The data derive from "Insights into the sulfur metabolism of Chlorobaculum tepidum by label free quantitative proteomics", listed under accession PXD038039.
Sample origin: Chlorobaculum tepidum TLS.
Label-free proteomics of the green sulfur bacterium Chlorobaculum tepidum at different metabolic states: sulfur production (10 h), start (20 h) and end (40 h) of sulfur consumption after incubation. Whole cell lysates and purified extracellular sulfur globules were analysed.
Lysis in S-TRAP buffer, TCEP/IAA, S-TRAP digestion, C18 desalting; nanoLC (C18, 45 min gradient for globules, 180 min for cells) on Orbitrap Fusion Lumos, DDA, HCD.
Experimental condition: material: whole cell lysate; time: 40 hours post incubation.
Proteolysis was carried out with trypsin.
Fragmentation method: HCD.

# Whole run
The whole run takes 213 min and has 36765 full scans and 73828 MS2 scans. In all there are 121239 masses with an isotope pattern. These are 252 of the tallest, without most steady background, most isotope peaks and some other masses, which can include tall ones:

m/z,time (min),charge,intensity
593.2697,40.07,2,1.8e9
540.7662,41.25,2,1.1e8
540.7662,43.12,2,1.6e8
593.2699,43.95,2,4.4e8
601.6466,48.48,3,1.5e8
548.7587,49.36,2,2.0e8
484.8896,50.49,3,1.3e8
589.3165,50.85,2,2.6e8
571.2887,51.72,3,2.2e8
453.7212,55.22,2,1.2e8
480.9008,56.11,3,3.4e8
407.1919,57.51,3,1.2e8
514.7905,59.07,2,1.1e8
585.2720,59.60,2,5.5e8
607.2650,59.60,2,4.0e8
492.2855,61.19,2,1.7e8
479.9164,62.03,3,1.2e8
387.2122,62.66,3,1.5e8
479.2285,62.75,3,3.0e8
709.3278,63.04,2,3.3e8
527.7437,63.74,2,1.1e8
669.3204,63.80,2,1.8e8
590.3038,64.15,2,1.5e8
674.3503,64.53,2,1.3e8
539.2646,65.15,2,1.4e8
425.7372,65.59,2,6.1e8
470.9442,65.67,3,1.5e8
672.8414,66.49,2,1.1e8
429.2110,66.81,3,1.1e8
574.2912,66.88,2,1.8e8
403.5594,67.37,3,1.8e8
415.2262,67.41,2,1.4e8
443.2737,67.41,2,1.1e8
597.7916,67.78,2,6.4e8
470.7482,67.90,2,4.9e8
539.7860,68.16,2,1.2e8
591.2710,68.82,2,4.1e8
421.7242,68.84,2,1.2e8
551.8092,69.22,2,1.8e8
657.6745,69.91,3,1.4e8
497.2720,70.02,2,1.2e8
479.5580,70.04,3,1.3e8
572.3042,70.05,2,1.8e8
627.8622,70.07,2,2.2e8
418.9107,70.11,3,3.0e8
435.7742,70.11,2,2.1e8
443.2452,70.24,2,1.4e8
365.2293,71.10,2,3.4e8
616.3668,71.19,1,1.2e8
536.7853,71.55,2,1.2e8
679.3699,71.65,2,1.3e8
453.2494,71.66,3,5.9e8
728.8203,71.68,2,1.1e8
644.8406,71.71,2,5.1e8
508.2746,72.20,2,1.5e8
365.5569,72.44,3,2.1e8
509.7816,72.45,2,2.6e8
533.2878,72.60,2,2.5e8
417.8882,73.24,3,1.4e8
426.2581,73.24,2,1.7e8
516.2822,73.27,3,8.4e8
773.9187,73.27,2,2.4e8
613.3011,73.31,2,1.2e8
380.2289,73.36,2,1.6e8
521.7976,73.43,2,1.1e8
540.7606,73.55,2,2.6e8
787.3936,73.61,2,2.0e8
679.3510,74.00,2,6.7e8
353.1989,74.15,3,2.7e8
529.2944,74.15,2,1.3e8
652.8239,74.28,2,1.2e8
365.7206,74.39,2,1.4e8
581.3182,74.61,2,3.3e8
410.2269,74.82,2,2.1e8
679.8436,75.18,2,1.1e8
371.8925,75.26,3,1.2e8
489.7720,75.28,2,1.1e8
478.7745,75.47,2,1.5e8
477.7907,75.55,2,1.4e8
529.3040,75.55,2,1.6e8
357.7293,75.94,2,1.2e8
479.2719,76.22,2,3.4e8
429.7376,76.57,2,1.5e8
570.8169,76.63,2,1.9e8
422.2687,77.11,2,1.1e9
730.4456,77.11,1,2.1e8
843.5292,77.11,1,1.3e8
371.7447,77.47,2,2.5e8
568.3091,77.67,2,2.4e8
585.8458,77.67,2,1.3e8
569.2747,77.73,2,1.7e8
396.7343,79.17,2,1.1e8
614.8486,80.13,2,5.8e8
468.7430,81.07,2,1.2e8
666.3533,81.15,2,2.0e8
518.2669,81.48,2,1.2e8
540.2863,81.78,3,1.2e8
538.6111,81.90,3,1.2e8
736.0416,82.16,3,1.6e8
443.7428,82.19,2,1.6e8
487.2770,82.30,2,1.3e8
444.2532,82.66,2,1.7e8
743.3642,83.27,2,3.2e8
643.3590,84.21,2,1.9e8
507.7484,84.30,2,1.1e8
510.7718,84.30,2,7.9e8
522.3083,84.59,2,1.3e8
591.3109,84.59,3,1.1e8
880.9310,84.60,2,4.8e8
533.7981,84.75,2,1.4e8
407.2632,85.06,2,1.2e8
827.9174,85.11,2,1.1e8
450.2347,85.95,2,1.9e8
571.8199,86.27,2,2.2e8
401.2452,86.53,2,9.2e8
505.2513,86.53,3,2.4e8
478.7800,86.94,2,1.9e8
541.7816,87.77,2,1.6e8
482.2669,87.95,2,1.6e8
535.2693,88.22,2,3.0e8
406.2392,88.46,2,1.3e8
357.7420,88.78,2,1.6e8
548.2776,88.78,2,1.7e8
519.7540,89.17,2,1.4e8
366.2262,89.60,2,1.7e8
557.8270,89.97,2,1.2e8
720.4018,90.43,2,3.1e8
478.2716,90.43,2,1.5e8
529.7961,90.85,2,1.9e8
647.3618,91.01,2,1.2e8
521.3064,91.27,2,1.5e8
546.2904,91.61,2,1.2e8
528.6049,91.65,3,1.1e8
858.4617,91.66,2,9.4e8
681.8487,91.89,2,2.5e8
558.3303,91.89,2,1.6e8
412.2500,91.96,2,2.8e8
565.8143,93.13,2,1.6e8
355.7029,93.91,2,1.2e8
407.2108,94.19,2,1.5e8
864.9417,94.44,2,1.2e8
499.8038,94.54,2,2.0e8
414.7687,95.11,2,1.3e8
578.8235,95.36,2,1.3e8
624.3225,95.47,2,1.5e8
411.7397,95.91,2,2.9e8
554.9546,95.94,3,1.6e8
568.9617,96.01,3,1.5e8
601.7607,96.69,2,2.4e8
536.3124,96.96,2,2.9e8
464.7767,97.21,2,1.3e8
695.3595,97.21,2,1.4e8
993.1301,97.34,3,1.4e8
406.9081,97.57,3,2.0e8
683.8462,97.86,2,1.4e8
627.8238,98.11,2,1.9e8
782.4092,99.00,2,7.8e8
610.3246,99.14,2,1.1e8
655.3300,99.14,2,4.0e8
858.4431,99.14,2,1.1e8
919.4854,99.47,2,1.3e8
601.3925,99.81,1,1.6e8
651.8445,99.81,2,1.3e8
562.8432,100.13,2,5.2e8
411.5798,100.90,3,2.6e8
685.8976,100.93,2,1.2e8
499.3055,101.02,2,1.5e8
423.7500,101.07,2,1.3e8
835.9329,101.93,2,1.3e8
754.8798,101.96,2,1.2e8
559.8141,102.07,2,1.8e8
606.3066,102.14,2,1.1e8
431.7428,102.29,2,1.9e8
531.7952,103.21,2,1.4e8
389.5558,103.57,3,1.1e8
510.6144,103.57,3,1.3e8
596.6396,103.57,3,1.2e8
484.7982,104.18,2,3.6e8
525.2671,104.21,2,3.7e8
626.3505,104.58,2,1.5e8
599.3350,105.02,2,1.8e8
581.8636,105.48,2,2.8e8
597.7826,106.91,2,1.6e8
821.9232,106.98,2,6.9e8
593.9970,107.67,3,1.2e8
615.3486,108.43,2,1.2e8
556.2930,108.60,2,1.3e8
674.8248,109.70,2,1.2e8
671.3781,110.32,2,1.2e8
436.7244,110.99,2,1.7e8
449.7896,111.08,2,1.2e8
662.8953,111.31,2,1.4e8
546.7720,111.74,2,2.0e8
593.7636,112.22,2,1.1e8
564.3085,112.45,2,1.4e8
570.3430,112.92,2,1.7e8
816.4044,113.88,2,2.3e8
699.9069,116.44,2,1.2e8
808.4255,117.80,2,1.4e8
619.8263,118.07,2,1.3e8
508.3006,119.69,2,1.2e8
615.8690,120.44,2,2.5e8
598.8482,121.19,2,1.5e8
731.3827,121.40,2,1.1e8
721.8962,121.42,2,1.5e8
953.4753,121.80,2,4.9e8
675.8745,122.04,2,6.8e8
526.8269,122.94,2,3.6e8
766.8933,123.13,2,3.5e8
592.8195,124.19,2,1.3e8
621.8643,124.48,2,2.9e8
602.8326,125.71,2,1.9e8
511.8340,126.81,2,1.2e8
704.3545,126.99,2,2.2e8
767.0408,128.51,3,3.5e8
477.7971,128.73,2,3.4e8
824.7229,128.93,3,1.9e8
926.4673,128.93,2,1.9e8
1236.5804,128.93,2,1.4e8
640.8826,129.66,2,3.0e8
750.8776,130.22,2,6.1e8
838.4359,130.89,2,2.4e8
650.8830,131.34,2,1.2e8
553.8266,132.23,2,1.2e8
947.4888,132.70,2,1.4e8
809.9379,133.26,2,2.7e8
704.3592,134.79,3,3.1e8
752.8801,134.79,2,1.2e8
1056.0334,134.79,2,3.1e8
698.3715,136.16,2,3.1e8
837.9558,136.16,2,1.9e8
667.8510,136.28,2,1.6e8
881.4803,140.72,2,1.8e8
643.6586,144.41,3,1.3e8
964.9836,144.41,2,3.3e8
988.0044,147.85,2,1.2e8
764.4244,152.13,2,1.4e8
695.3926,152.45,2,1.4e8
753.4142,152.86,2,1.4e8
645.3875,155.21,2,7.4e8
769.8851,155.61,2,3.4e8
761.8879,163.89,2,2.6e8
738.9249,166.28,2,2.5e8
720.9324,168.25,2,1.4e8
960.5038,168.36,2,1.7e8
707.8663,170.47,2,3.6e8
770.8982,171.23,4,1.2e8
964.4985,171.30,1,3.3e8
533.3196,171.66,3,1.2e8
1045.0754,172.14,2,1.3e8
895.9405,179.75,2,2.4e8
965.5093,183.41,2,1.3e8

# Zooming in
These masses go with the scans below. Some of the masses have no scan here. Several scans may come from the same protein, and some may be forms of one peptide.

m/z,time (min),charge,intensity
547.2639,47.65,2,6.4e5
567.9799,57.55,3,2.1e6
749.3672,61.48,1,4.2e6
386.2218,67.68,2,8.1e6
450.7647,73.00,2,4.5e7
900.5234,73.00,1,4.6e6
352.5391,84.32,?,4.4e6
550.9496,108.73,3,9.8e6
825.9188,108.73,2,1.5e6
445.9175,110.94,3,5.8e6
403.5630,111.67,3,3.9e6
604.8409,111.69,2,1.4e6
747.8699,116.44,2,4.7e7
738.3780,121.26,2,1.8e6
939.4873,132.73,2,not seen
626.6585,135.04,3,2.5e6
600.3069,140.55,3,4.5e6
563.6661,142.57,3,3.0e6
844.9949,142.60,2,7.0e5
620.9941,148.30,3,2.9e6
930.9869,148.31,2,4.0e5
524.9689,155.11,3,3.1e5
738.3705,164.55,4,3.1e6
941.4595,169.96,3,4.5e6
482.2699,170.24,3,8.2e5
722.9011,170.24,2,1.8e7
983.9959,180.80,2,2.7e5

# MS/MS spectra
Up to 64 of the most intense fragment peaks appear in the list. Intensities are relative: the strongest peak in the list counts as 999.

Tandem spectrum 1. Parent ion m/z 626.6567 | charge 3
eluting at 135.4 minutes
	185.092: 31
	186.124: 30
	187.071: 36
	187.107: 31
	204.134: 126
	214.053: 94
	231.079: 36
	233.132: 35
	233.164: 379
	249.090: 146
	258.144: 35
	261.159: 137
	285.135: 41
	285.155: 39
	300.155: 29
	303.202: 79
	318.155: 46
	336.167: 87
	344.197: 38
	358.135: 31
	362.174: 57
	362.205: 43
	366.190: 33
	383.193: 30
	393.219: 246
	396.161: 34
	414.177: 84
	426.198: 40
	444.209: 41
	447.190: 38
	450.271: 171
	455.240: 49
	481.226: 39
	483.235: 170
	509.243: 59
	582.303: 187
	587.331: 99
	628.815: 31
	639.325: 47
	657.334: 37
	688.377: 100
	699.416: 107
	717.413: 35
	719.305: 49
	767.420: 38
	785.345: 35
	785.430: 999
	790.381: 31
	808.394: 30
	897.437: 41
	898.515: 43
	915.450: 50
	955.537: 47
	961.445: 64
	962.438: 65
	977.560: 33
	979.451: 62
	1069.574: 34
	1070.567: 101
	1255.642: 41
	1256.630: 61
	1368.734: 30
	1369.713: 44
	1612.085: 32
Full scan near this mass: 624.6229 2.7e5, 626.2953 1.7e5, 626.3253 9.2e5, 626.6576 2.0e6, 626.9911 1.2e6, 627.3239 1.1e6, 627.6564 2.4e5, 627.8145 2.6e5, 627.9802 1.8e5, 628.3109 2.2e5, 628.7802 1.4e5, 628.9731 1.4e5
What each peak is: 204.134 y2+; 303.202 y3+; 450.271 y4+; 587.331 y5+; 688.377 y6+; 785.430 y7+; 393.219 y7++; 898.515 y8+; 955.537 y9+; 1070.567 y10+; 1256.630 y12+; 628.815 y12++; 1369.713 y13+; 261.159 b2+; 362.205 b3+; 509.243 b4+; 808.394 b7+; 186.124 y2-H2O+; 187.107 y2-NH3+; 767.420 y7-H2O+; 344.197 b3-H2O+; 790.381 b7-H2O+; 233.164 a2+; 187.071 internal GE; 231.079 internal TM(+15.99)-H2O; 249.090 internal TM(+15.99); 285.135 internal HF; 300.155 internal LGE; 318.155 internal PTH-H2O; 336.167 internal PTH; 362.174 internal TM(+15.99)L; 383.193 internal N(+0.98)GIP; 396.161 internal FTM(+15.99); 447.190 internal M(+15.99)LGE; 483.235 internal PTHF; 582.303 internal PTHFV; 639.325 internal PTHFVG
Top hit: LFTM(+15.99)LGEN(+0.98)GIPTHFVGK, likely, 70% or LFTM(+15.99)LGENGIPTHFVGK via the M+1 peak, unlikely, 15%
The extra dalton could be deamidation or an isotope peak.
Source protein: Phosphoribosylaminoimidazole-succinocarboxamide synthase (purC, Q8KDT4)

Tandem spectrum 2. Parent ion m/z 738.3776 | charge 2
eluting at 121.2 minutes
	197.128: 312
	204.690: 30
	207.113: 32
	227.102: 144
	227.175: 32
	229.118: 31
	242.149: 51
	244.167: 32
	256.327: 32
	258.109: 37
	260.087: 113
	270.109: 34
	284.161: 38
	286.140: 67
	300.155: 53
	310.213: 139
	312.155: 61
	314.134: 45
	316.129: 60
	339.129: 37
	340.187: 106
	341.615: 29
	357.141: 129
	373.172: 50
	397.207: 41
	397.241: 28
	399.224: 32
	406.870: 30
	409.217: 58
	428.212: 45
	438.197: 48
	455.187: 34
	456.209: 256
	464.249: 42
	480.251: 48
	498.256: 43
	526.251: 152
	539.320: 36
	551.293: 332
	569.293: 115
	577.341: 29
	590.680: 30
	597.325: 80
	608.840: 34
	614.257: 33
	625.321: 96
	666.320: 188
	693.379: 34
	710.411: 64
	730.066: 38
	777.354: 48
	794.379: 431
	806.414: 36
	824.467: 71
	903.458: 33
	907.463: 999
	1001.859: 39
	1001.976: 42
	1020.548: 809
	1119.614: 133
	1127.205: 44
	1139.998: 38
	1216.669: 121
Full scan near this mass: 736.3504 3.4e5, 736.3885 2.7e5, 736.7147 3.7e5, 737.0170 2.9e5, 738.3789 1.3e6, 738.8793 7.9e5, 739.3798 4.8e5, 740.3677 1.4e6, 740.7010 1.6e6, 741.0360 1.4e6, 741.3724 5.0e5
What each peak is: 409.217 y3+; 551.293 y5+; 666.320 y6+; 794.379 y7+; 907.463 y8+; 1020.548 y9+; 1119.614 y10+; 1216.669 y11+; 608.840 y11++; 260.087 b3+; 357.141 b4+; 456.209 b5+; 569.293 b6+; 777.354 y7-NH3+; 339.129 b4-H2O+; 438.197 b5-H2O+; 428.212 a5+; 197.128 internal PV; 227.175 internal IL; 242.149 internal LQ; 258.109 internal DAA; 270.109 internal GDP; 310.213 internal PVI; 312.155 internal DPV
Top hit: SGDPVILQDAASFR, confident, 99%
Source protein: Oxidoreductase, Gfo/Idh/MocA family (CT0373, Q8KFF4)

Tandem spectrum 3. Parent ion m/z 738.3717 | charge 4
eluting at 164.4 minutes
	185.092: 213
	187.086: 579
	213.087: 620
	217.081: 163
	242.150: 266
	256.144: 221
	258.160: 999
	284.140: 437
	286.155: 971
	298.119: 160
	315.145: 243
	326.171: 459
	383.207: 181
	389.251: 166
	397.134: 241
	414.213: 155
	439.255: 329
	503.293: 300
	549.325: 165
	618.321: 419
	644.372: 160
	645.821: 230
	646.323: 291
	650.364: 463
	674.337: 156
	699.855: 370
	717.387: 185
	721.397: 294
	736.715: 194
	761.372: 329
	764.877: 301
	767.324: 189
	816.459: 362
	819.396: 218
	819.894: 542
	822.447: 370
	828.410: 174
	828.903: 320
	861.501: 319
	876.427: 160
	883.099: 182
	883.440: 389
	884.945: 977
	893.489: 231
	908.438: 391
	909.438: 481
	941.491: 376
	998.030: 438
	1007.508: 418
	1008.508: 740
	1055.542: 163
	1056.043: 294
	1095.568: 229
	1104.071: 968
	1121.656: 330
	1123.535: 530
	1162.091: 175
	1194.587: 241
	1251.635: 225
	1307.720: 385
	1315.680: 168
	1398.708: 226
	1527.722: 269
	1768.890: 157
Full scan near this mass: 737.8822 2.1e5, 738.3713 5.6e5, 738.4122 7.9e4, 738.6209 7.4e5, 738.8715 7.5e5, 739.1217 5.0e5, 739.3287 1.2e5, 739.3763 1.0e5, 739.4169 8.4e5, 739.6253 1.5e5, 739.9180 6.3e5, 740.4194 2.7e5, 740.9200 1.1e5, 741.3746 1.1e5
What each peak is: 389.251 y3+; 503.293 y4+; 650.364 y5+; 721.397 y6+; 822.447 y7+; 893.489 y8+; 1008.508 y9+; 1123.535 y10+; 1251.635 y11+; 1398.708 y12+; 699.855 y12++; 828.410 y14++; 1768.890 y15+; 884.945 y15++; 941.491 y16++; 998.030 y17++; 1055.542 y18++; 1104.071 y19++; 286.155 b2+; 414.213 b3+; 819.396 y14-H2O++; 819.894 y14-NH3++; 876.427 y15-NH3++; 1095.568 y19-NH3++; 258.160 a2+; 185.092 internal PD-CO; 213.087 internal PD; 217.081 internal TD; 242.150 internal IQ; 315.145 internal WQ; 326.171 internal PDL; 439.255 internal PDLI; 1056.043 y18++ M+1
Top hit: VWQTDNPDLIIQEFKDDATAFNNKK, confident, 99%
Source protein: Phosphoribosylaminoimidazole-succinocarboxamide synthase (purC, Q8KDT4)
Likely also present: AIPWVFSWNQAR (2+), giving 674.337 y5+; 761.372 y6+; 908.438 y7+; 1007.508 y8+

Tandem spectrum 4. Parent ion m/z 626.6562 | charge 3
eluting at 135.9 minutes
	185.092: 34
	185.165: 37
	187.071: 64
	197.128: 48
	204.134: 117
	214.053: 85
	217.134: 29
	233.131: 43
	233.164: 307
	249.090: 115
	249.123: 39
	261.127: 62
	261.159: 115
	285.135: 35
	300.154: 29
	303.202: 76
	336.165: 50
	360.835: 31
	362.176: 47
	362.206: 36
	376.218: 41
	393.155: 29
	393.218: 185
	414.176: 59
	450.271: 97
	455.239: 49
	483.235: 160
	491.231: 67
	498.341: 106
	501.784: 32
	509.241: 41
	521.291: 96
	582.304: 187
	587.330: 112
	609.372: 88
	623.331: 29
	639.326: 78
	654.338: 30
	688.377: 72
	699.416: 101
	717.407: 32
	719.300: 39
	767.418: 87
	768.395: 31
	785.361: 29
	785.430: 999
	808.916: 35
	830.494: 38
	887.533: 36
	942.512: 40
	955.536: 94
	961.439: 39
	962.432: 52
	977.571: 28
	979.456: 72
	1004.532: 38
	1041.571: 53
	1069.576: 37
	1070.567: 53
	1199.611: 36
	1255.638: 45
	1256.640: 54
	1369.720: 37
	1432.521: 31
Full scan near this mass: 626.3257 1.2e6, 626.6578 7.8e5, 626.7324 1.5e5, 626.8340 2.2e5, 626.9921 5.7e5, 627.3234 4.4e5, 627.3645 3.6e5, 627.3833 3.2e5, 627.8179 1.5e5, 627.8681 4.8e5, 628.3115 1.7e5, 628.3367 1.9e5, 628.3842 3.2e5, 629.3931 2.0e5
What each peak is: 204.134 y2+; 303.202 y3+; 450.271 y4+; 587.330 y5+; 688.377 y6+; 785.430 y7+; 393.218 y7++; 955.536 y9+; 1069.576 y10+; 1255.638 y12+; 261.159 b2+; 362.206 b3+; 509.241 b4+; 979.456 b9+; 767.418 y7-H2O+; 491.231 b4-H2O+; 961.439 b9-H2O+; 962.432 b9-NH3+; 233.164 a2+; 187.071 internal GE; 233.131 internal M(+15.99)L-CO; 249.090 internal TM(+15.99); 249.123 internal FT; 261.127 internal M(+15.99)L; 285.135 internal HF; 300.154 internal LGE; 336.165 internal PTH; 362.176 internal TM(+15.99)L; 483.235 internal PTHF; 582.304 internal PTHFV; 639.326 internal PTHFVG; 1256.640 y12+ M+1
Top hit: LFTM(+15.99)LGENGIPTHFVGK via the M+1 peak, possible, 55% or LFTM(+15.99)LGEN(+0.98)GIPTHFVGK, unlikely, 30%
The extra dalton could be deamidation or an isotope peak.
Source protein: Phosphoribosylaminoimidazole-succinocarboxamide synthase (purC, Q8KDT4)

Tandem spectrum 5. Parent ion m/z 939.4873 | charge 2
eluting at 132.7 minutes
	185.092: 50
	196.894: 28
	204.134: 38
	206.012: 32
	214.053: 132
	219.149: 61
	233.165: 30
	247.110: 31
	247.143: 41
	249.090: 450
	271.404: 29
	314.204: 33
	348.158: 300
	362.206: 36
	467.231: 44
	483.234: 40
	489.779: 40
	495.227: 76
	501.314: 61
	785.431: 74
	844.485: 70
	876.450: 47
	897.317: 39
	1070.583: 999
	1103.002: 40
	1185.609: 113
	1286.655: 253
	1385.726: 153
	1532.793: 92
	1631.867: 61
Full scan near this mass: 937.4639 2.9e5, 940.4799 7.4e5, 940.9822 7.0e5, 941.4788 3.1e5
What each peak is: 204.134 y2+; 785.431 y7+; 362.206 b3+; 233.165 a2+
Top hit: LFTM(+15.99)LGENGIPTHFVGK via the M+1 peak, possible, 60% or something else, possible, 40%
Source protein: Phosphoribosylaminoimidazole-succinocarboxamide synthase (purC, Q8KDT4), if the peptide is right

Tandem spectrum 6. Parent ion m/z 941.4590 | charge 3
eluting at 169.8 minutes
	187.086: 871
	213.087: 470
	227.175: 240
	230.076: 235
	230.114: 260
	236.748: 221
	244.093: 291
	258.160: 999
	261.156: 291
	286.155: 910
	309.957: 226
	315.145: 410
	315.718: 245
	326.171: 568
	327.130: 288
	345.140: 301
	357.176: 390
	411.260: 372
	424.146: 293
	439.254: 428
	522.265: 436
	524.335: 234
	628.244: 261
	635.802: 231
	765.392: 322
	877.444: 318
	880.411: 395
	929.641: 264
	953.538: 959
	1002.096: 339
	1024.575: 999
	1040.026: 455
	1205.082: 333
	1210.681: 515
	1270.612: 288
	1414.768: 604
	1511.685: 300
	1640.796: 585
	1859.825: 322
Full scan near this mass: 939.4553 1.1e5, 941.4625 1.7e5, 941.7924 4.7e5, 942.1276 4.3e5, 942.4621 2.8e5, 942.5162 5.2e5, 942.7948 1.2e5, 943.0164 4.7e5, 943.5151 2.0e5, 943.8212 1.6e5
Relative to scan 3, the neutral mass is about 128.10 Da lighter. Shared peaks include that scan's b2+. Shifted by that mass: that scan's y3+ to 261.156 (y2+ here), y5+ to 522.265 (y4+ here), y8+ to 765.392 (y7+ here), y9+ to 880.411 (y8+ here), y12+ to 1270.612 (y11+ here).
What each peak is: 261.156 y2+; 522.265 y4+; 765.392 y7+; 880.411 y8+; 1270.612 y11+; 635.802 y11++; 1640.796 y14+; 877.444 y15++; 1040.026 y18++; 1205.082 y21++; 286.155 b2+; 258.160 a2+; 326.171 internal PDL; 327.130 internal DNP; 345.140 internal QTD; 439.254 internal PDLI
Top hit: VWQTDNPDLIIQEFKDDATAFNNK, probable, 90%
Source protein: Phosphoribosylaminoimidazole-succinocarboxamide synthase (purC, Q8KDT4)

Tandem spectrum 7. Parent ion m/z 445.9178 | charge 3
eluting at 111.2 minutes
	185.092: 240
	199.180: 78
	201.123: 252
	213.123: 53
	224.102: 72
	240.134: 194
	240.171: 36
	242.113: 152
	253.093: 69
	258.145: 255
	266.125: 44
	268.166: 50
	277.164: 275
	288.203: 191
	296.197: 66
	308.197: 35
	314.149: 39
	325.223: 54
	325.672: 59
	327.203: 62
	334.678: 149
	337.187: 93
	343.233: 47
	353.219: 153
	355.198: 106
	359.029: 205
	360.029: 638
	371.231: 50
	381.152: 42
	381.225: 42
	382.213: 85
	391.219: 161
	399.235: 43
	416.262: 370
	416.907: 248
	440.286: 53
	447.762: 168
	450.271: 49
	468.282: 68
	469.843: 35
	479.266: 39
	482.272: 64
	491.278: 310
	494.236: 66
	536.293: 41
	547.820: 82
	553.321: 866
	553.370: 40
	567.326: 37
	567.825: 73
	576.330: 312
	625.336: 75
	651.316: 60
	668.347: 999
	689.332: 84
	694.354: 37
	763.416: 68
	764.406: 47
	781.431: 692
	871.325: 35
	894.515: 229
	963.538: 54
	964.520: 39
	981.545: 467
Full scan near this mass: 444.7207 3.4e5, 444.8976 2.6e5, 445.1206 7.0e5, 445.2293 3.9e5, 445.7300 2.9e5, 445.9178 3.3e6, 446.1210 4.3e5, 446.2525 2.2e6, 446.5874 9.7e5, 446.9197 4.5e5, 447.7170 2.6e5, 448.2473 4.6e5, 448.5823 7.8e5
What each peak is: 288.203 y2+; 416.262 y3+; 553.321 y4+; 277.164 y4++; 668.347 y5+; 334.678 y5++; 781.431 y6+; 391.219 y6++; 894.515 y7+; 447.762 y7++; 981.545 y8+; 491.278 y8++; 547.820 y9++; 576.330 y10++; 416.907 y11+++; 185.092 b2+; 242.113 b3+; 355.198 b4+; 399.235 y3-NH3+; 536.293 y4-NH3+; 651.316 y5-NH3+; 325.672 y5-H2O++; 763.416 y6-H2O+; 764.406 y6-NH3+; 382.213 y6-H2O++; 963.538 y8-H2O+; 964.520 y8-NH3+; 482.272 y8-H2O++; 567.326 y10-H2O++; 224.102 b3-H2O+; 337.187 b4-H2O+; 327.203 a4+; 201.123 internal LS; 240.134 internal GLS-H2O; 253.093 internal DH; 258.145 internal GLS; 266.125 internal HQ; 268.166 internal PGL; 371.231 internal GLSL; 381.152 internal DHQ; 468.282 internal PGLSL; 494.236 internal IDHQ
Top hit: SPGLSLIDHQLR, confident, 99%
Source protein: Oxidoreductase, Gfo/Idh/MocA family (CT0373, Q8KFF4)

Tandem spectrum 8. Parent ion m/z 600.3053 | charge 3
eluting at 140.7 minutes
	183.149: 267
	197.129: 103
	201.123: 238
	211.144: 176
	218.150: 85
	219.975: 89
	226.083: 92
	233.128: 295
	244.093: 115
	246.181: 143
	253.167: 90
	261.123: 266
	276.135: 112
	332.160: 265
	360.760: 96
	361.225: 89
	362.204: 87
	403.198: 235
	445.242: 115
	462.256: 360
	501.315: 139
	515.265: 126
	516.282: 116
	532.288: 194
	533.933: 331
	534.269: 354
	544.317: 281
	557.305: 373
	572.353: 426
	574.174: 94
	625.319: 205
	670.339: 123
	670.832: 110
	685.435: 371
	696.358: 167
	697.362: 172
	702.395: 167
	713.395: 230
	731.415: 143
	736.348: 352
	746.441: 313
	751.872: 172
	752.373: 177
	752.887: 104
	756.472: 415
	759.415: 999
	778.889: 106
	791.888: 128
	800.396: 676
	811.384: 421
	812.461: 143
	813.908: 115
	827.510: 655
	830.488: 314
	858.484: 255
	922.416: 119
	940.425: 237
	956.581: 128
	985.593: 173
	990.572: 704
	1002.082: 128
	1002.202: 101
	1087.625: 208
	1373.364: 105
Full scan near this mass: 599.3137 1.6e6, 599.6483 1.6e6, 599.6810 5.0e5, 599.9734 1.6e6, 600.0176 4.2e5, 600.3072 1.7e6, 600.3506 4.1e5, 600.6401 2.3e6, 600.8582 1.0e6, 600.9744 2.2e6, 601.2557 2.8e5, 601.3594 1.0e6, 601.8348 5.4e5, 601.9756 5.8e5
What each peak is: 246.181 y2+; 462.256 y4+; 625.319 y5+; 696.358 y6+; 811.384 y7+; 940.425 y8+; 532.288 b4+; 702.395 b6+; 759.415 b7+; 858.484 b8+; 922.416 y8-H2O+; 515.265 b4-NH3+; 731.415 a7+; 830.488 a8+; 697.362 y6+ M+1
Top hit: FRLDLGGVEDAYSEVK via the M+1 peak, confident, 99%
Source protein: Phosphoribosylaminoimidazole-succinocarboxamide synthase (purC, Q8KDT4)

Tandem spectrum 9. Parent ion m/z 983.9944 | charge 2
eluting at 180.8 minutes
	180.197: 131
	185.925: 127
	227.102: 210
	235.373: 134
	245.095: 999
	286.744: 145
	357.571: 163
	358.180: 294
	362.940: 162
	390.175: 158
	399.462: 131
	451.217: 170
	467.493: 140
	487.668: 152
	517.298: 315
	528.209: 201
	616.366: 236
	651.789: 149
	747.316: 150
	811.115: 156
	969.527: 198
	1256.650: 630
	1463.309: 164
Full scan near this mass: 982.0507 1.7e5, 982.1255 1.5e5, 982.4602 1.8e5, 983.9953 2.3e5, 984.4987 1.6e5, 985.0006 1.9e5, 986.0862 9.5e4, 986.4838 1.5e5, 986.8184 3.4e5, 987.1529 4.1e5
What each peak is: 517.298 y4+; 616.366 y5+; 1256.650 y10+; 451.217 b4+; 358.180 internal PM(+15.99)L; 528.209 internal PWDE
Top hit: (-17.03)-QLEPM(+15.99)LPWDELVLQEK, probable, 90%
Source protein: Oxidoreductase, Gfo/Idh/MocA family (CT0373, Q8KFF4)

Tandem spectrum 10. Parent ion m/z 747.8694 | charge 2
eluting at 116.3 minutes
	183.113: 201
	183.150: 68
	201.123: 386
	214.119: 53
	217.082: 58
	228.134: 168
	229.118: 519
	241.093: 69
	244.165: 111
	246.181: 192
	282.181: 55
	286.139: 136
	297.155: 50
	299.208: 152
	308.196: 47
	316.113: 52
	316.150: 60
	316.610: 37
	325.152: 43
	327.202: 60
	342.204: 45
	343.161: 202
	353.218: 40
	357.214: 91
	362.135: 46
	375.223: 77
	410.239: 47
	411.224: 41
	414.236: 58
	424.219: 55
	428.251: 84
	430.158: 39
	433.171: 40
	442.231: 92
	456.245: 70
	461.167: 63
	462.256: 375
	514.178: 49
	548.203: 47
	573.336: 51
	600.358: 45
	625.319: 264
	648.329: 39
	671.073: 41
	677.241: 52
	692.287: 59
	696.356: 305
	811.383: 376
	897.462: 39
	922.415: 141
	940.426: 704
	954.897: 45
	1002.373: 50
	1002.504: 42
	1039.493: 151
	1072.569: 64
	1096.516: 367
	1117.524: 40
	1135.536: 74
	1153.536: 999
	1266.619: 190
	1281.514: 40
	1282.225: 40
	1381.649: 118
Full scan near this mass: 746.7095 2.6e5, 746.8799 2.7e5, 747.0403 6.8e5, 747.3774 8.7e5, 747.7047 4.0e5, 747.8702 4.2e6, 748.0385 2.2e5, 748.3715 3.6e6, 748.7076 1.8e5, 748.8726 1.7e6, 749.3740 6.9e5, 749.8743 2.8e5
What each peak is: 246.181 y2+; 375.223 y3+; 462.256 y4+; 625.319 y5+; 696.356 y6+; 811.383 y7+; 940.426 y8+; 1039.493 y9+; 1096.516 y10+; 1153.536 y11+; 1266.619 y12+; 1381.649 y13+; 229.118 b2+; 342.204 b3+; 456.245 b5+; 357.214 y3-H2O+; 922.415 y8-H2O+; 1135.536 y11-H2O+; 201.123 a2+; 428.251 a5+; 214.119 internal GGV; 217.082 internal SE; 228.134 internal LGG; 286.139 internal DLG; 316.113 internal EDA; 316.150 internal SEV; 327.202 internal LGGV; 343.161 internal DLGG
Top hit: LDLGGVEDAYSEVK, confident, 99%
Source protein: Phosphoribosylaminoimidazole-succinocarboxamide synthase (purC, Q8KDT4)

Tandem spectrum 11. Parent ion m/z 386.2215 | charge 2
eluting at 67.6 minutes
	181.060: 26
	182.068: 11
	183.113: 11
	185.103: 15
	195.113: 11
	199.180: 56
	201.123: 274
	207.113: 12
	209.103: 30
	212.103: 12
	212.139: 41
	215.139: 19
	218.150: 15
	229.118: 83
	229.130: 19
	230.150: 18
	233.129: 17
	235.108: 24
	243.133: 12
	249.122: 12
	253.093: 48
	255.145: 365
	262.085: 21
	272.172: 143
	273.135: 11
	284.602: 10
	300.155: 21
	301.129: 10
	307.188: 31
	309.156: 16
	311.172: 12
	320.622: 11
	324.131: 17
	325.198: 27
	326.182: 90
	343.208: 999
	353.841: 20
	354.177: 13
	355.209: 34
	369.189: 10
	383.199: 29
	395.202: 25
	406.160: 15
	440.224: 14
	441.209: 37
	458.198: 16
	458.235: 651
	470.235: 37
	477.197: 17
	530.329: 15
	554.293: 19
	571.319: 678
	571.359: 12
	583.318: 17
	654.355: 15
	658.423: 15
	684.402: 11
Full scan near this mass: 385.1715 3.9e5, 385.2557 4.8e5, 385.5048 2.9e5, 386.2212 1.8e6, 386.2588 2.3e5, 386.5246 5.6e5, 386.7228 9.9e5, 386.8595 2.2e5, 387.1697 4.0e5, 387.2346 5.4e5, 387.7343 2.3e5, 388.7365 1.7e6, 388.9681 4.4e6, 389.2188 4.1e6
What each peak is: 272.172 y2+; 343.208 y3+; 458.235 y4+; 571.319 y5+; 684.402 y6+; 201.123 b2+; 255.145 y2-NH3+; 325.198 y3-H2O+; 326.182 y3-NH3+; 440.224 y4-H2O+; 441.209 y4-NH3+; 554.293 y5-NH3+; 183.113 b2-H2O+; 229.118 internal ID; 300.155 internal IDA
Top hit: SLIDAPR, confident, 99%
Source protein: Oxidoreductase, Gfo/Idh/MocA family (CT0373, Q8KFF4)
Likely also present: NM(+15.99)LEALDHAK (3+), giving 218.150 y2+; 262.085 b2+; 355.209 y3+; 470.235 y4+; 583.318 y5+; 654.355 y6+

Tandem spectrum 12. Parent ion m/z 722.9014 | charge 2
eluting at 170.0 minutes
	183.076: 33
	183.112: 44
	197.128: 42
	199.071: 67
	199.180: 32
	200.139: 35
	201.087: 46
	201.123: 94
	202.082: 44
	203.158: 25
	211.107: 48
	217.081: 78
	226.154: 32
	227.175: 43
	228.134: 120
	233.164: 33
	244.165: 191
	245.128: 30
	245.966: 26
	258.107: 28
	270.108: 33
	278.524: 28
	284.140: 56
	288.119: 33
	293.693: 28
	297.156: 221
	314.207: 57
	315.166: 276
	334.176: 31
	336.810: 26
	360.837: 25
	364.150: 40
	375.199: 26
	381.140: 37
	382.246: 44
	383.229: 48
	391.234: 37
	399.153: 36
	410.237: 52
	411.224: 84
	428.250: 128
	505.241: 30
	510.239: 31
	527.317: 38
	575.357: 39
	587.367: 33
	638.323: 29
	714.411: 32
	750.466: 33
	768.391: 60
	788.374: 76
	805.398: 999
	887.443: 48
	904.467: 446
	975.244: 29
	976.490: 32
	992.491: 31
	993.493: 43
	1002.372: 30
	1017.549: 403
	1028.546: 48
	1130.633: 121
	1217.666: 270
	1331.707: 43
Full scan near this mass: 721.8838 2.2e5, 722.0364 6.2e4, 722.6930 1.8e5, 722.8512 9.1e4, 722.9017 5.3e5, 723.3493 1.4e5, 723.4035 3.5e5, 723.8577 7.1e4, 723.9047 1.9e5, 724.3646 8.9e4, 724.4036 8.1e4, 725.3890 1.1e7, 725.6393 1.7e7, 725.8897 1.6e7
What each peak is: 375.199 y3+; 805.398 y6+; 904.467 y7+; 1017.549 y8+; 1130.633 y9+; 1217.666 y10+; 1331.707 y11+; 228.134 b2+; 315.166 b3+; 428.250 b4+; 505.241 y4-NH3+; 788.374 y6-NH3+; 887.443 y7-NH3+; 211.107 b2-NH3+; 297.156 b3-H2O+; 410.237 b4-H2O+; 411.224 b4-NH3+; 200.139 a2+; 183.076 internal AE-H2O; 183.112 internal SL-H2O; 197.128 internal VP; 199.180 internal LL-CO; 201.087 internal AE; 201.123 internal SL; 202.082 internal NS; 227.175 internal LL; 284.140 internal PW; 314.207 internal SLL
Top hit: INSLLVPWFAER, confident, 99%
Source protein: Phosphoribosylaminoimidazole-succinocarboxamide synthase (purC, Q8KDT4)

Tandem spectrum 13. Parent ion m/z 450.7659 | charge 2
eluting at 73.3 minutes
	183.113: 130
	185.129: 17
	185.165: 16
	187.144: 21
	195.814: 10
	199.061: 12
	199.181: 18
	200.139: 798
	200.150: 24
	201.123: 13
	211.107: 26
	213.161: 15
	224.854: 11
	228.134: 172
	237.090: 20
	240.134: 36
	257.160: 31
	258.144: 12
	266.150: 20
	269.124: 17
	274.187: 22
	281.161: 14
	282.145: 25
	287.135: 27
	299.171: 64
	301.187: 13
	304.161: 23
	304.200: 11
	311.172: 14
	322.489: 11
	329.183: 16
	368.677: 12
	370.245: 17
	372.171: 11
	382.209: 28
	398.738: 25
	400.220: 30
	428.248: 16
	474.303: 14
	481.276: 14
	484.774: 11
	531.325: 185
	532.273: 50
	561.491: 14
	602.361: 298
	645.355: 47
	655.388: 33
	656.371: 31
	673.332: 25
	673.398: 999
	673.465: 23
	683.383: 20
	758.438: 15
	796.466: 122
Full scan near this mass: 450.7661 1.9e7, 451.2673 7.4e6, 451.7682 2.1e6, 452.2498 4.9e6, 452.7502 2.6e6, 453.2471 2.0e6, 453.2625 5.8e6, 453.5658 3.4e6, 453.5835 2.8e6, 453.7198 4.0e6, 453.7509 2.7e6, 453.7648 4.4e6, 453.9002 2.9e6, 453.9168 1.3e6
What each peak is: 274.187 y2+; 474.303 y4+; 531.325 y5+; 602.361 y6+; 673.398 y7+; 228.134 b2+; 299.171 b3+; 257.160 y2-NH3+; 370.245 y3-NH3+; 655.388 y7-H2O+; 656.371 y7-NH3+; 211.107 b2-NH3+; 281.161 b3-H2O+; 282.145 b3-NH3+; 200.139 a2+; 183.113 internal SL-H2O; 185.129 internal IA; 185.165 internal LV-CO; 201.123 internal SL; 213.161 internal LV; 240.134 internal GSL-H2O; 258.144 internal GSL; 287.135 internal AAGS; 329.183 internal AGSL
Top hit: NIAAGSLVR, confident, 99%
Source protein: Phosphoribosylaminoimidazole-succinocarboxamide synthase (purC, Q8KDT4)

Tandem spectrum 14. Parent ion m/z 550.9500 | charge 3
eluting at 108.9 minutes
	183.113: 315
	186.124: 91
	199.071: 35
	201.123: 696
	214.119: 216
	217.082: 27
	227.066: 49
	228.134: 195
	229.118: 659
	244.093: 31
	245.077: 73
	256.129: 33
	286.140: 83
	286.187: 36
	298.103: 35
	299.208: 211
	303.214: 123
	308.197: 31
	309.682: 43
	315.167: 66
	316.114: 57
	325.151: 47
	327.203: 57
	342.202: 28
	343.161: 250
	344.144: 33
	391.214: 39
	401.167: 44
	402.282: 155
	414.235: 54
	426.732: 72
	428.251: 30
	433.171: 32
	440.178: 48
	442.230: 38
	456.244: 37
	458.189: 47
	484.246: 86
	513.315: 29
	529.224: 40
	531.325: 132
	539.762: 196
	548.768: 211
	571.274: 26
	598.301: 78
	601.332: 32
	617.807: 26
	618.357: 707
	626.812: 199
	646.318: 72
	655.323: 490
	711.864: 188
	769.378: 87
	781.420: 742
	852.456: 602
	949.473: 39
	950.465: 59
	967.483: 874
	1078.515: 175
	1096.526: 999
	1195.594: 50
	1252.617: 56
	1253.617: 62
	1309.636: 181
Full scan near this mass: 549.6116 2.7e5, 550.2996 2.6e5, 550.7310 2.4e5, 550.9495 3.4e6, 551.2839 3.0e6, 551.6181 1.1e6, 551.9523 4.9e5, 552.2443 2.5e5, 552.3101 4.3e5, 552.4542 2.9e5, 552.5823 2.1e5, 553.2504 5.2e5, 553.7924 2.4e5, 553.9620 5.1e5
Against scan 10, this peptide measures about 156.10 Da heavier. The peaks in common include that scan's b2+, b3+ and b5+. Shifted by that mass: scan 10's y2+ to 402.282 (y3+ here), y3+ to 531.325 (y4+ here), y4+ to 618.357 (y5+ here), y5+ to 781.420 (y6+ here), y6+ to 852.456 (y7+ here).
What each peak is: 303.214 y2+; 402.282 y3+; 531.325 y4+; 618.357 y5+; 309.682 y5++; 781.420 y6+; 391.214 y6++; 852.456 y7+; 426.732 y7++; 967.483 y8+; 484.246 y8++; 1096.526 y9+; 548.768 y9++; 1195.594 y10+; 598.301 y10++; 1252.617 y11+; 626.812 y11++; 1309.636 y12+; 655.323 y12++; 711.864 y13++; 769.378 y14++; 229.118 b2+; 342.202 b3+; 456.244 b5+; 286.187 y2-NH3+; 513.315 y4-H2O+; 601.332 y5-NH3+; 949.473 y8-H2O+; 950.465 y8-NH3+; 1078.515 y9-H2O+; 539.762 y9-H2O++; 617.807 y11-H2O++; 646.318 y12-H2O++; 201.123 a2+; 428.251 a5+; 199.071 internal SE-H2O; 214.119 internal GGV; 217.082 internal SE; 227.066 internal ED-H2O; 228.134 internal LGG; 245.077 internal ED; 286.140 internal DLG; 298.103 internal EDA-H2O; 316.114 internal EDA; 327.203 internal LGGV; 343.161 internal DLGG; 344.144 internal VED; 401.167 internal GVED; 1253.617 y11+ M+1
Top hit: LDLGGVEDAYSEVKR, confident, 99%
Source protein: Phosphoribosylaminoimidazole-succinocarboxamide synthase (purC, Q8KDT4)

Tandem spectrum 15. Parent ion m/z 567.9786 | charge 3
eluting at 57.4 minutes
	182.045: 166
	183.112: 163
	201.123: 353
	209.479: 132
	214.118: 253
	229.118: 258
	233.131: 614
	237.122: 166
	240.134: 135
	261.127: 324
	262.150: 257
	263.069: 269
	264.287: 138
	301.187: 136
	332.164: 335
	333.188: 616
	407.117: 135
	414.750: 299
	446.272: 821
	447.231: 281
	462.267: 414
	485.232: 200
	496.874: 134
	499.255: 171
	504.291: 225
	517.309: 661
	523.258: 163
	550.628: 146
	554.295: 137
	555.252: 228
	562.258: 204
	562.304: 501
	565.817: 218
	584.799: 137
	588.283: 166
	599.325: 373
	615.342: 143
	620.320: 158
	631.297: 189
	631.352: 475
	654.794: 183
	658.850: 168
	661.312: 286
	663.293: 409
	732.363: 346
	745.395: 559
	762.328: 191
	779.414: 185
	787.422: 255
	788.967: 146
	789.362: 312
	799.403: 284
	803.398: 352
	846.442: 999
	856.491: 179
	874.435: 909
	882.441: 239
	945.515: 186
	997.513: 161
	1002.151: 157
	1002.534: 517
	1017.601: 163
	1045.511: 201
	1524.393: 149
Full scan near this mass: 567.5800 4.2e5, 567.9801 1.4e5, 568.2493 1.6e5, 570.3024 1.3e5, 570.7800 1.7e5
What each peak is: 262.150 y2+; 333.188 y3+; 446.272 y4+; 517.309 y5+; 631.352 y6+; 745.395 y7+; 846.442 y8+; 945.515 y9+; 1002.534 y10+; 565.817 y11++; 658.850 y13++; 787.422 y16++; 856.491 b9+; 554.295 b6-H2O+; 584.799 b12-NH3++; 620.320 b13-NH3++; 562.304 p-NH3+++
Top hit: KGSIADKGVTNNAIASR, confident, 99%
Source protein: Phosphoribosylaminoimidazole-succinocarboxamide synthase (purC, Q8KDT4)

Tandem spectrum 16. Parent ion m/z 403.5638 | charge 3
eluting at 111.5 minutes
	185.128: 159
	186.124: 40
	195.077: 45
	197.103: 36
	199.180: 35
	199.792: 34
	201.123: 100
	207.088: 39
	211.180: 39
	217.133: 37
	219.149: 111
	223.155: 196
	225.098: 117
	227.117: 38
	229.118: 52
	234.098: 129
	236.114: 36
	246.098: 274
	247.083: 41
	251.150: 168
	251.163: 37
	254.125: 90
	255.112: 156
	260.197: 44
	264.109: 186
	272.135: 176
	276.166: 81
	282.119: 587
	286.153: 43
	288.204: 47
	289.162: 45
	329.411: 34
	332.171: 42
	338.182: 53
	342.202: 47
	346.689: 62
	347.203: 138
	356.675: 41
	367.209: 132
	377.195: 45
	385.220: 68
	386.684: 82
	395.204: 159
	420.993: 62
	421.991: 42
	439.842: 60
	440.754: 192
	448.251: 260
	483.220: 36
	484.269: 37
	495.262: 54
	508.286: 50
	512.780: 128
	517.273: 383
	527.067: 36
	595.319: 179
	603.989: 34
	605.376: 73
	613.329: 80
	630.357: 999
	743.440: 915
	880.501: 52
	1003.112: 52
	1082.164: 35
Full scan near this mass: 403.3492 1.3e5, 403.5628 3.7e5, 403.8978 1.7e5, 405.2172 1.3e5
What each peak is: 289.162 y2+; 517.273 y4+; 630.357 y5+; 743.440 y6+; 880.501 y7+; 440.754 y7++; 484.269 y8++; 512.780 y9++; 185.128 b2+; 272.135 y2-NH3+; 385.220 y3-NH3+; 613.329 y5-NH3+; 197.103 internal SH-CO; 201.123 internal ID-CO; 207.088 internal SH-H2O; 223.155 internal HL-CO; 225.098 internal SH; 229.118 internal ID; 251.150 internal HL; 264.109 internal GSH-H2O; 282.119 internal GSH; 338.182 internal SHL; 342.202 internal LID; 395.204 internal LGSH
Top hit: ALGSHLIDLNR, confident, 99%
Source protein: Oxidoreductase, Gfo/Idh/MocA family (CT0373, Q8KFF4)

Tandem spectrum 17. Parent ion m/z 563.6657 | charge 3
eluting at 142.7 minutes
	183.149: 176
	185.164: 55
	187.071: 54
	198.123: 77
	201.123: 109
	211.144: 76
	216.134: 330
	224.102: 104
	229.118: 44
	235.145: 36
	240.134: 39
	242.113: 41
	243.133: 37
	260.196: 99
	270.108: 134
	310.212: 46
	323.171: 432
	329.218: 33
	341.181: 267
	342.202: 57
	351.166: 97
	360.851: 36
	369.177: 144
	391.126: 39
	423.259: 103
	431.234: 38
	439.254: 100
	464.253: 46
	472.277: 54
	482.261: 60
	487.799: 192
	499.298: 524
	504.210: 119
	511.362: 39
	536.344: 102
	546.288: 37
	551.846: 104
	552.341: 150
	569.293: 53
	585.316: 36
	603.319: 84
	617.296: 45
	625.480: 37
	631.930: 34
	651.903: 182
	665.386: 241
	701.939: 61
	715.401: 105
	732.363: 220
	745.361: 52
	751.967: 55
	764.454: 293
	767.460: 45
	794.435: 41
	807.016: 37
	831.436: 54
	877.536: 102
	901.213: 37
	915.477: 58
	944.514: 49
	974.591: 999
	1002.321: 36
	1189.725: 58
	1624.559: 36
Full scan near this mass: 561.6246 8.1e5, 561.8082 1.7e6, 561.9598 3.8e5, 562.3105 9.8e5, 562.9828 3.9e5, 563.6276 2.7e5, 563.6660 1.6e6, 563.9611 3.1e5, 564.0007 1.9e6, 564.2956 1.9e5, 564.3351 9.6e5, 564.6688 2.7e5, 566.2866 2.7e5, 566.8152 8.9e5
What each peak is: 260.196 y2+; 423.259 y3+; 536.344 y4+; 665.386 y5+; 764.454 y6+; 877.536 y7+; 974.591 y8+; 487.799 y8++; 551.846 y9++; 1189.725 y10+; 651.903 y11++; 751.967 y13++; 187.071 b2+; 715.401 b7+; 270.108 b3-H2O+; 369.177 b4-H2O+; 482.261 b5-H2O+; 569.293 b6-H2O+; 794.435 b8-H2O+; 183.149 internal PI-CO; 198.123 internal SK-H2O; 201.123 internal TV; 211.144 internal PI; 216.134 internal SK; 229.118 internal VE; 243.133 internal EL; 310.212 internal PIV; 329.218 internal LSK; 342.202 internal IVE; 439.254 internal PIVE; 552.341 internal PIVEL
Top hit: EGTVLSKPIVELYLK, confident, 99%
Source protein: Phosphoribosylaminoimidazole-succinocarboxamide synthase (purC, Q8KDT4)

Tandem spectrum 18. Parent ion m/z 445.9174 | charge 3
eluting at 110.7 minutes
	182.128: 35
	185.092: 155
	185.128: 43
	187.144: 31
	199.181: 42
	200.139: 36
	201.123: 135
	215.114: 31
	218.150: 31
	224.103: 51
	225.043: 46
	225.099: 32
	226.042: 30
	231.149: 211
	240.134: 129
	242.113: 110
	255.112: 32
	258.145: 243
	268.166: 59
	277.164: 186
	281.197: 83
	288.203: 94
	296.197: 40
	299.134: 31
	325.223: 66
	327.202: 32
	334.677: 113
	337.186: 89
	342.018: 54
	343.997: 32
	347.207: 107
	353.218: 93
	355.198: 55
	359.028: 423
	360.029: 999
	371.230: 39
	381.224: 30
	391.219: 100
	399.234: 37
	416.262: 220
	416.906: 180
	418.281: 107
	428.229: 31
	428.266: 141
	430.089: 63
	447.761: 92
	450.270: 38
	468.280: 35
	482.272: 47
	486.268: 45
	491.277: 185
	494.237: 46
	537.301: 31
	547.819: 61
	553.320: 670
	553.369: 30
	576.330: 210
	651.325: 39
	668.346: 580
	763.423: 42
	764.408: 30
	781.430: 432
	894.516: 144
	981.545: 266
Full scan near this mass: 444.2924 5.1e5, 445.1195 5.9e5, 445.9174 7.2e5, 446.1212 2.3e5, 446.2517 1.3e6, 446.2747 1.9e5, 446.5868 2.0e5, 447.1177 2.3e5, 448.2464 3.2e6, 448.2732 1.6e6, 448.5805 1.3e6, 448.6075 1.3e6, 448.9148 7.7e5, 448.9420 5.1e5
The same precursor as scan 7. Shared peaks include scan 7's y6++, y7+, y7++, y8+, y8++, y9++, y10++ and y11+++.
What each peak is: 288.203 y2+; 416.262 y3+; 553.320 y4+; 277.164 y4++; 668.346 y5+; 334.677 y5++; 781.430 y6+; 391.219 y6++; 894.516 y7+; 447.761 y7++; 981.545 y8+; 491.277 y8++; 547.819 y9++; 576.330 y10++; 416.906 y11+++; 185.092 b2+; 242.113 b3+; 355.198 b4+; 399.234 y3-NH3+; 651.325 y5-NH3+; 763.423 y6-H2O+; 764.408 y6-NH3+; 482.272 y8-H2O++; 224.103 b3-H2O+; 337.186 b4-H2O+; 537.301 b6-H2O+; 327.202 a4+; 201.123 internal LS; 240.134 internal GLS-H2O; 258.145 internal GLS; 268.166 internal PGL; 371.230 internal GLSL; 468.280 internal PGLSL; 494.237 internal IDHQ
Top hit: SPGLSLIDHQLR, confident, 99%
Source protein: Oxidoreductase, Gfo/Idh/MocA family (CT0373, Q8KFF4)

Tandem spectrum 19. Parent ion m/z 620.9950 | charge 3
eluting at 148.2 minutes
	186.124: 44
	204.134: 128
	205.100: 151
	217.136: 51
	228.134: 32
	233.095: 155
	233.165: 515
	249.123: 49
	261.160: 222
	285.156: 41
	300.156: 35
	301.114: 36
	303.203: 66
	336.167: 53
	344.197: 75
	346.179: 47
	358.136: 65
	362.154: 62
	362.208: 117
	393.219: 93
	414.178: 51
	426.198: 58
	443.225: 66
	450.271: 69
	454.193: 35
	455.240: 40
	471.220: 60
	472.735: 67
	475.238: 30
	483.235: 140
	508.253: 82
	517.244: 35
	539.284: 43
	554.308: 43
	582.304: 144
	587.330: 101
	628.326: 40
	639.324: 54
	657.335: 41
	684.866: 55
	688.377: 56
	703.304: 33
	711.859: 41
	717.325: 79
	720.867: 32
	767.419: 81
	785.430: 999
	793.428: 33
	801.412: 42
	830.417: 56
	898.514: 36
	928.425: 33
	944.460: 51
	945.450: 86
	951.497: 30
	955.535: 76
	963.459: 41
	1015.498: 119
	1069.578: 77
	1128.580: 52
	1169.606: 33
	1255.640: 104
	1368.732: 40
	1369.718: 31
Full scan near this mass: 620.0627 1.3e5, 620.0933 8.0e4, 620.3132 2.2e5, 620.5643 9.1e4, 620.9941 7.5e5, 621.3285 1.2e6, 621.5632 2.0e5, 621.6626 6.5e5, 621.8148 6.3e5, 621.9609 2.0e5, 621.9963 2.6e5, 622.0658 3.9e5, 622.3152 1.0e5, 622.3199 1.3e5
What each peak is: 204.134 y2+; 303.203 y3+; 450.271 y4+; 587.330 y5+; 688.377 y6+; 785.430 y7+; 393.219 y7++; 898.514 y8+; 955.535 y9+; 1069.578 y10+; 1255.640 y12+; 628.326 y12++; 1368.732 y13+; 684.866 y13++; 261.160 b2+; 362.208 b3+; 963.459 b9+; 186.124 y2-H2O+; 767.419 y7-H2O+; 344.197 b3-H2O+; 475.238 b4-H2O+; 945.450 b9-H2O+; 233.165 a2+; 205.100 internal TM-CO; 233.095 internal TM; 249.123 internal FT; 285.156 internal NGI; 300.156 internal LGE; 301.114 internal GEN; 336.167 internal PTH; 346.179 internal TML; 358.136 internal GENG; 483.235 internal PTHF; 582.304 internal PTHFV; 639.324 internal PTHFVG
Top hit: LFTMLGENGIPTHFVGK, confident, 99%
Source protein: Phosphoribosylaminoimidazole-succinocarboxamide synthase (purC, Q8KDT4)
Likely also present: M(+15.99)VAQAAELNVEAAASFAHAISTHK (4+), giving 517.244 b5+; 717.325 b7+; 793.428 y7+; 1169.606 y11+

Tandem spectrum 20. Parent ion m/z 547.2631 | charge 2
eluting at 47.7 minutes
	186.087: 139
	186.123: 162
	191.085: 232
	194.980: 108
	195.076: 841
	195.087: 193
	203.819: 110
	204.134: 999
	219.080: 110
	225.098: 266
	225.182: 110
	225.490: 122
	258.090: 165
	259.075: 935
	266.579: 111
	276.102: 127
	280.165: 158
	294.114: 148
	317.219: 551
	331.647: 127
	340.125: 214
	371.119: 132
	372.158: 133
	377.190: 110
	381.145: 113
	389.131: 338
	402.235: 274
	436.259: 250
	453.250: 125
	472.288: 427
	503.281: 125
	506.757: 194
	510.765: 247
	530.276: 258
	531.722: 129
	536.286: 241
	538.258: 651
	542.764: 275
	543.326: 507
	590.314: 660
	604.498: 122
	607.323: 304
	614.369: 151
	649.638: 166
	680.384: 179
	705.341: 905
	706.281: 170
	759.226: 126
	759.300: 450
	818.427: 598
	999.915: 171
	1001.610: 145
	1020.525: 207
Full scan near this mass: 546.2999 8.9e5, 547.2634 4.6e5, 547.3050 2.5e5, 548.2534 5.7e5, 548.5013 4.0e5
What each peak is: 204.134 y2+; 317.219 y3+; 503.281 y5+; 590.314 y6+; 705.341 y7+; 818.427 y8+; 276.102 b2+; 186.123 y2-H2O+; 258.090 b2-H2O+; 259.075 b2-NH3+; 372.158 b3-NH3+; 759.300 b7-H2O+; 538.258 p-H2O++; 389.131 internal DSGE
Top hit: QM(+15.99)IDSGEIGK, confident, 99%
Source protein: Oxidoreductase, Gfo/Idh/MocA family (CT0373, Q8KFF4)

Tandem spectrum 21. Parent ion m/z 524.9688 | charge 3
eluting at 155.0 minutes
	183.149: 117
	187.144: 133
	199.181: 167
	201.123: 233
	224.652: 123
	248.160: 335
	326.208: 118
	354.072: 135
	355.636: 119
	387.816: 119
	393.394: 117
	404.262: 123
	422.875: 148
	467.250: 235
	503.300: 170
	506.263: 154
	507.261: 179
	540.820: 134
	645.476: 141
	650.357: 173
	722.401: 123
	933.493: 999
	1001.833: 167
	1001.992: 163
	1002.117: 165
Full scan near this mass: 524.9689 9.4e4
What each peak is: 503.300 y4+; 650.357 y5+; 933.493 y7+; 467.250 y7++
Top hit: INSLLVPWFAERK, probable, 90%
Source protein: Phosphoribosylaminoimidazole-succinocarboxamide synthase (purC, Q8KDT4)

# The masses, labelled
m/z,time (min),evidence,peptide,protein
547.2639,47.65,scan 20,QM(+15.99)IDSGEIGK,"Oxidoreductase, Gfo/Idh/MocA family (Q8KFF4)"
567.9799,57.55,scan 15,KGSIADKGVTNNAIASR,purC
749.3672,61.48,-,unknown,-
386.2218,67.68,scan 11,SLIDAPR,"Oxidoreductase, Gfo/Idh/MocA family (Q8KFF4)"
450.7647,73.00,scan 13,NIAAGSLVR,purC
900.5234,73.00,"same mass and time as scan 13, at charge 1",NIAAGSLVR,purC
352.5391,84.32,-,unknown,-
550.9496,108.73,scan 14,LDLGGVEDAYSEVKR,purC
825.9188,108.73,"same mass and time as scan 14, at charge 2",LDLGGVEDAYSEVKR,purC
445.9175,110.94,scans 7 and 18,SPGLSLIDHQLR,"Oxidoreductase, Gfo/Idh/MocA family (Q8KFF4)"
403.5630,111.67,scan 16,ALGSHLIDLNR,"Oxidoreductase, Gfo/Idh/MocA family (Q8KFF4)"
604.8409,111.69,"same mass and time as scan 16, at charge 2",ALGSHLIDLNR,"Oxidoreductase, Gfo/Idh/MocA family (Q8KFF4)"
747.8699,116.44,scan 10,LDLGGVEDAYSEVK,purC
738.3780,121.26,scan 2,SGDPVILQDAASFR,"Oxidoreductase, Gfo/Idh/MocA family (Q8KFF4)"
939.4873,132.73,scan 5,LFTM(+15.99)LGENGIPTHFVGK via the M+1 peak (uncertain),"purC, if the peptide is right"
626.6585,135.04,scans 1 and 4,LFTM(+15.99)LGEN(+0.98)GIPTHFVGK (uncertain),purC
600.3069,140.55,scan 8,FRLDLGGVEDAYSEVK via the M+1 peak,purC
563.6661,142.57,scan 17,EGTVLSKPIVELYLK,purC
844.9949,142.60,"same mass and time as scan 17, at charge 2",EGTVLSKPIVELYLK,purC
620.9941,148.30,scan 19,LFTMLGENGIPTHFVGK,purC
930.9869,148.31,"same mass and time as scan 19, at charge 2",LFTMLGENGIPTHFVGK,purC
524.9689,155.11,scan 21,INSLLVPWFAERK,purC
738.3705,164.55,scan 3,VWQTDNPDLIIQEFKDDATAFNNKK,purC
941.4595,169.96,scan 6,VWQTDNPDLIIQEFKDDATAFNNK,purC
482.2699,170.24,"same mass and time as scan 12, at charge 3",INSLLVPWFAER,purC
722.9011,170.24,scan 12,INSLLVPWFAER,purC
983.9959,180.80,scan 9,(-17.03)-QLEPM(+15.99)LPWDELVLQEK,"Oxidoreductase, Gfo/Idh/MocA family (Q8KFF4)"

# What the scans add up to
- Scans 1, 3, 4, 6, 8, 10, 12, 13, 14, 15, 17, 19 and 21: 11 peptides of Phosphoribosylaminoimidazole-succinocarboxamide synthase (purC, Q8KDT4). These scans cover residues 15-73, 95-103, 109-123, 158-170 and 214-230 of its 235 residues. Scan 5 may belong here too.
- Scans 2, 7, 9, 11, 16, 18 and 20: 6 peptides of Oxidoreductase, Gfo/Idh/MocA family (CT0373, Q8KFF4). These scans cover residues 116-127, 137-146, 181-191, 291-297, 300-315 and 344-357 of its 381 residues.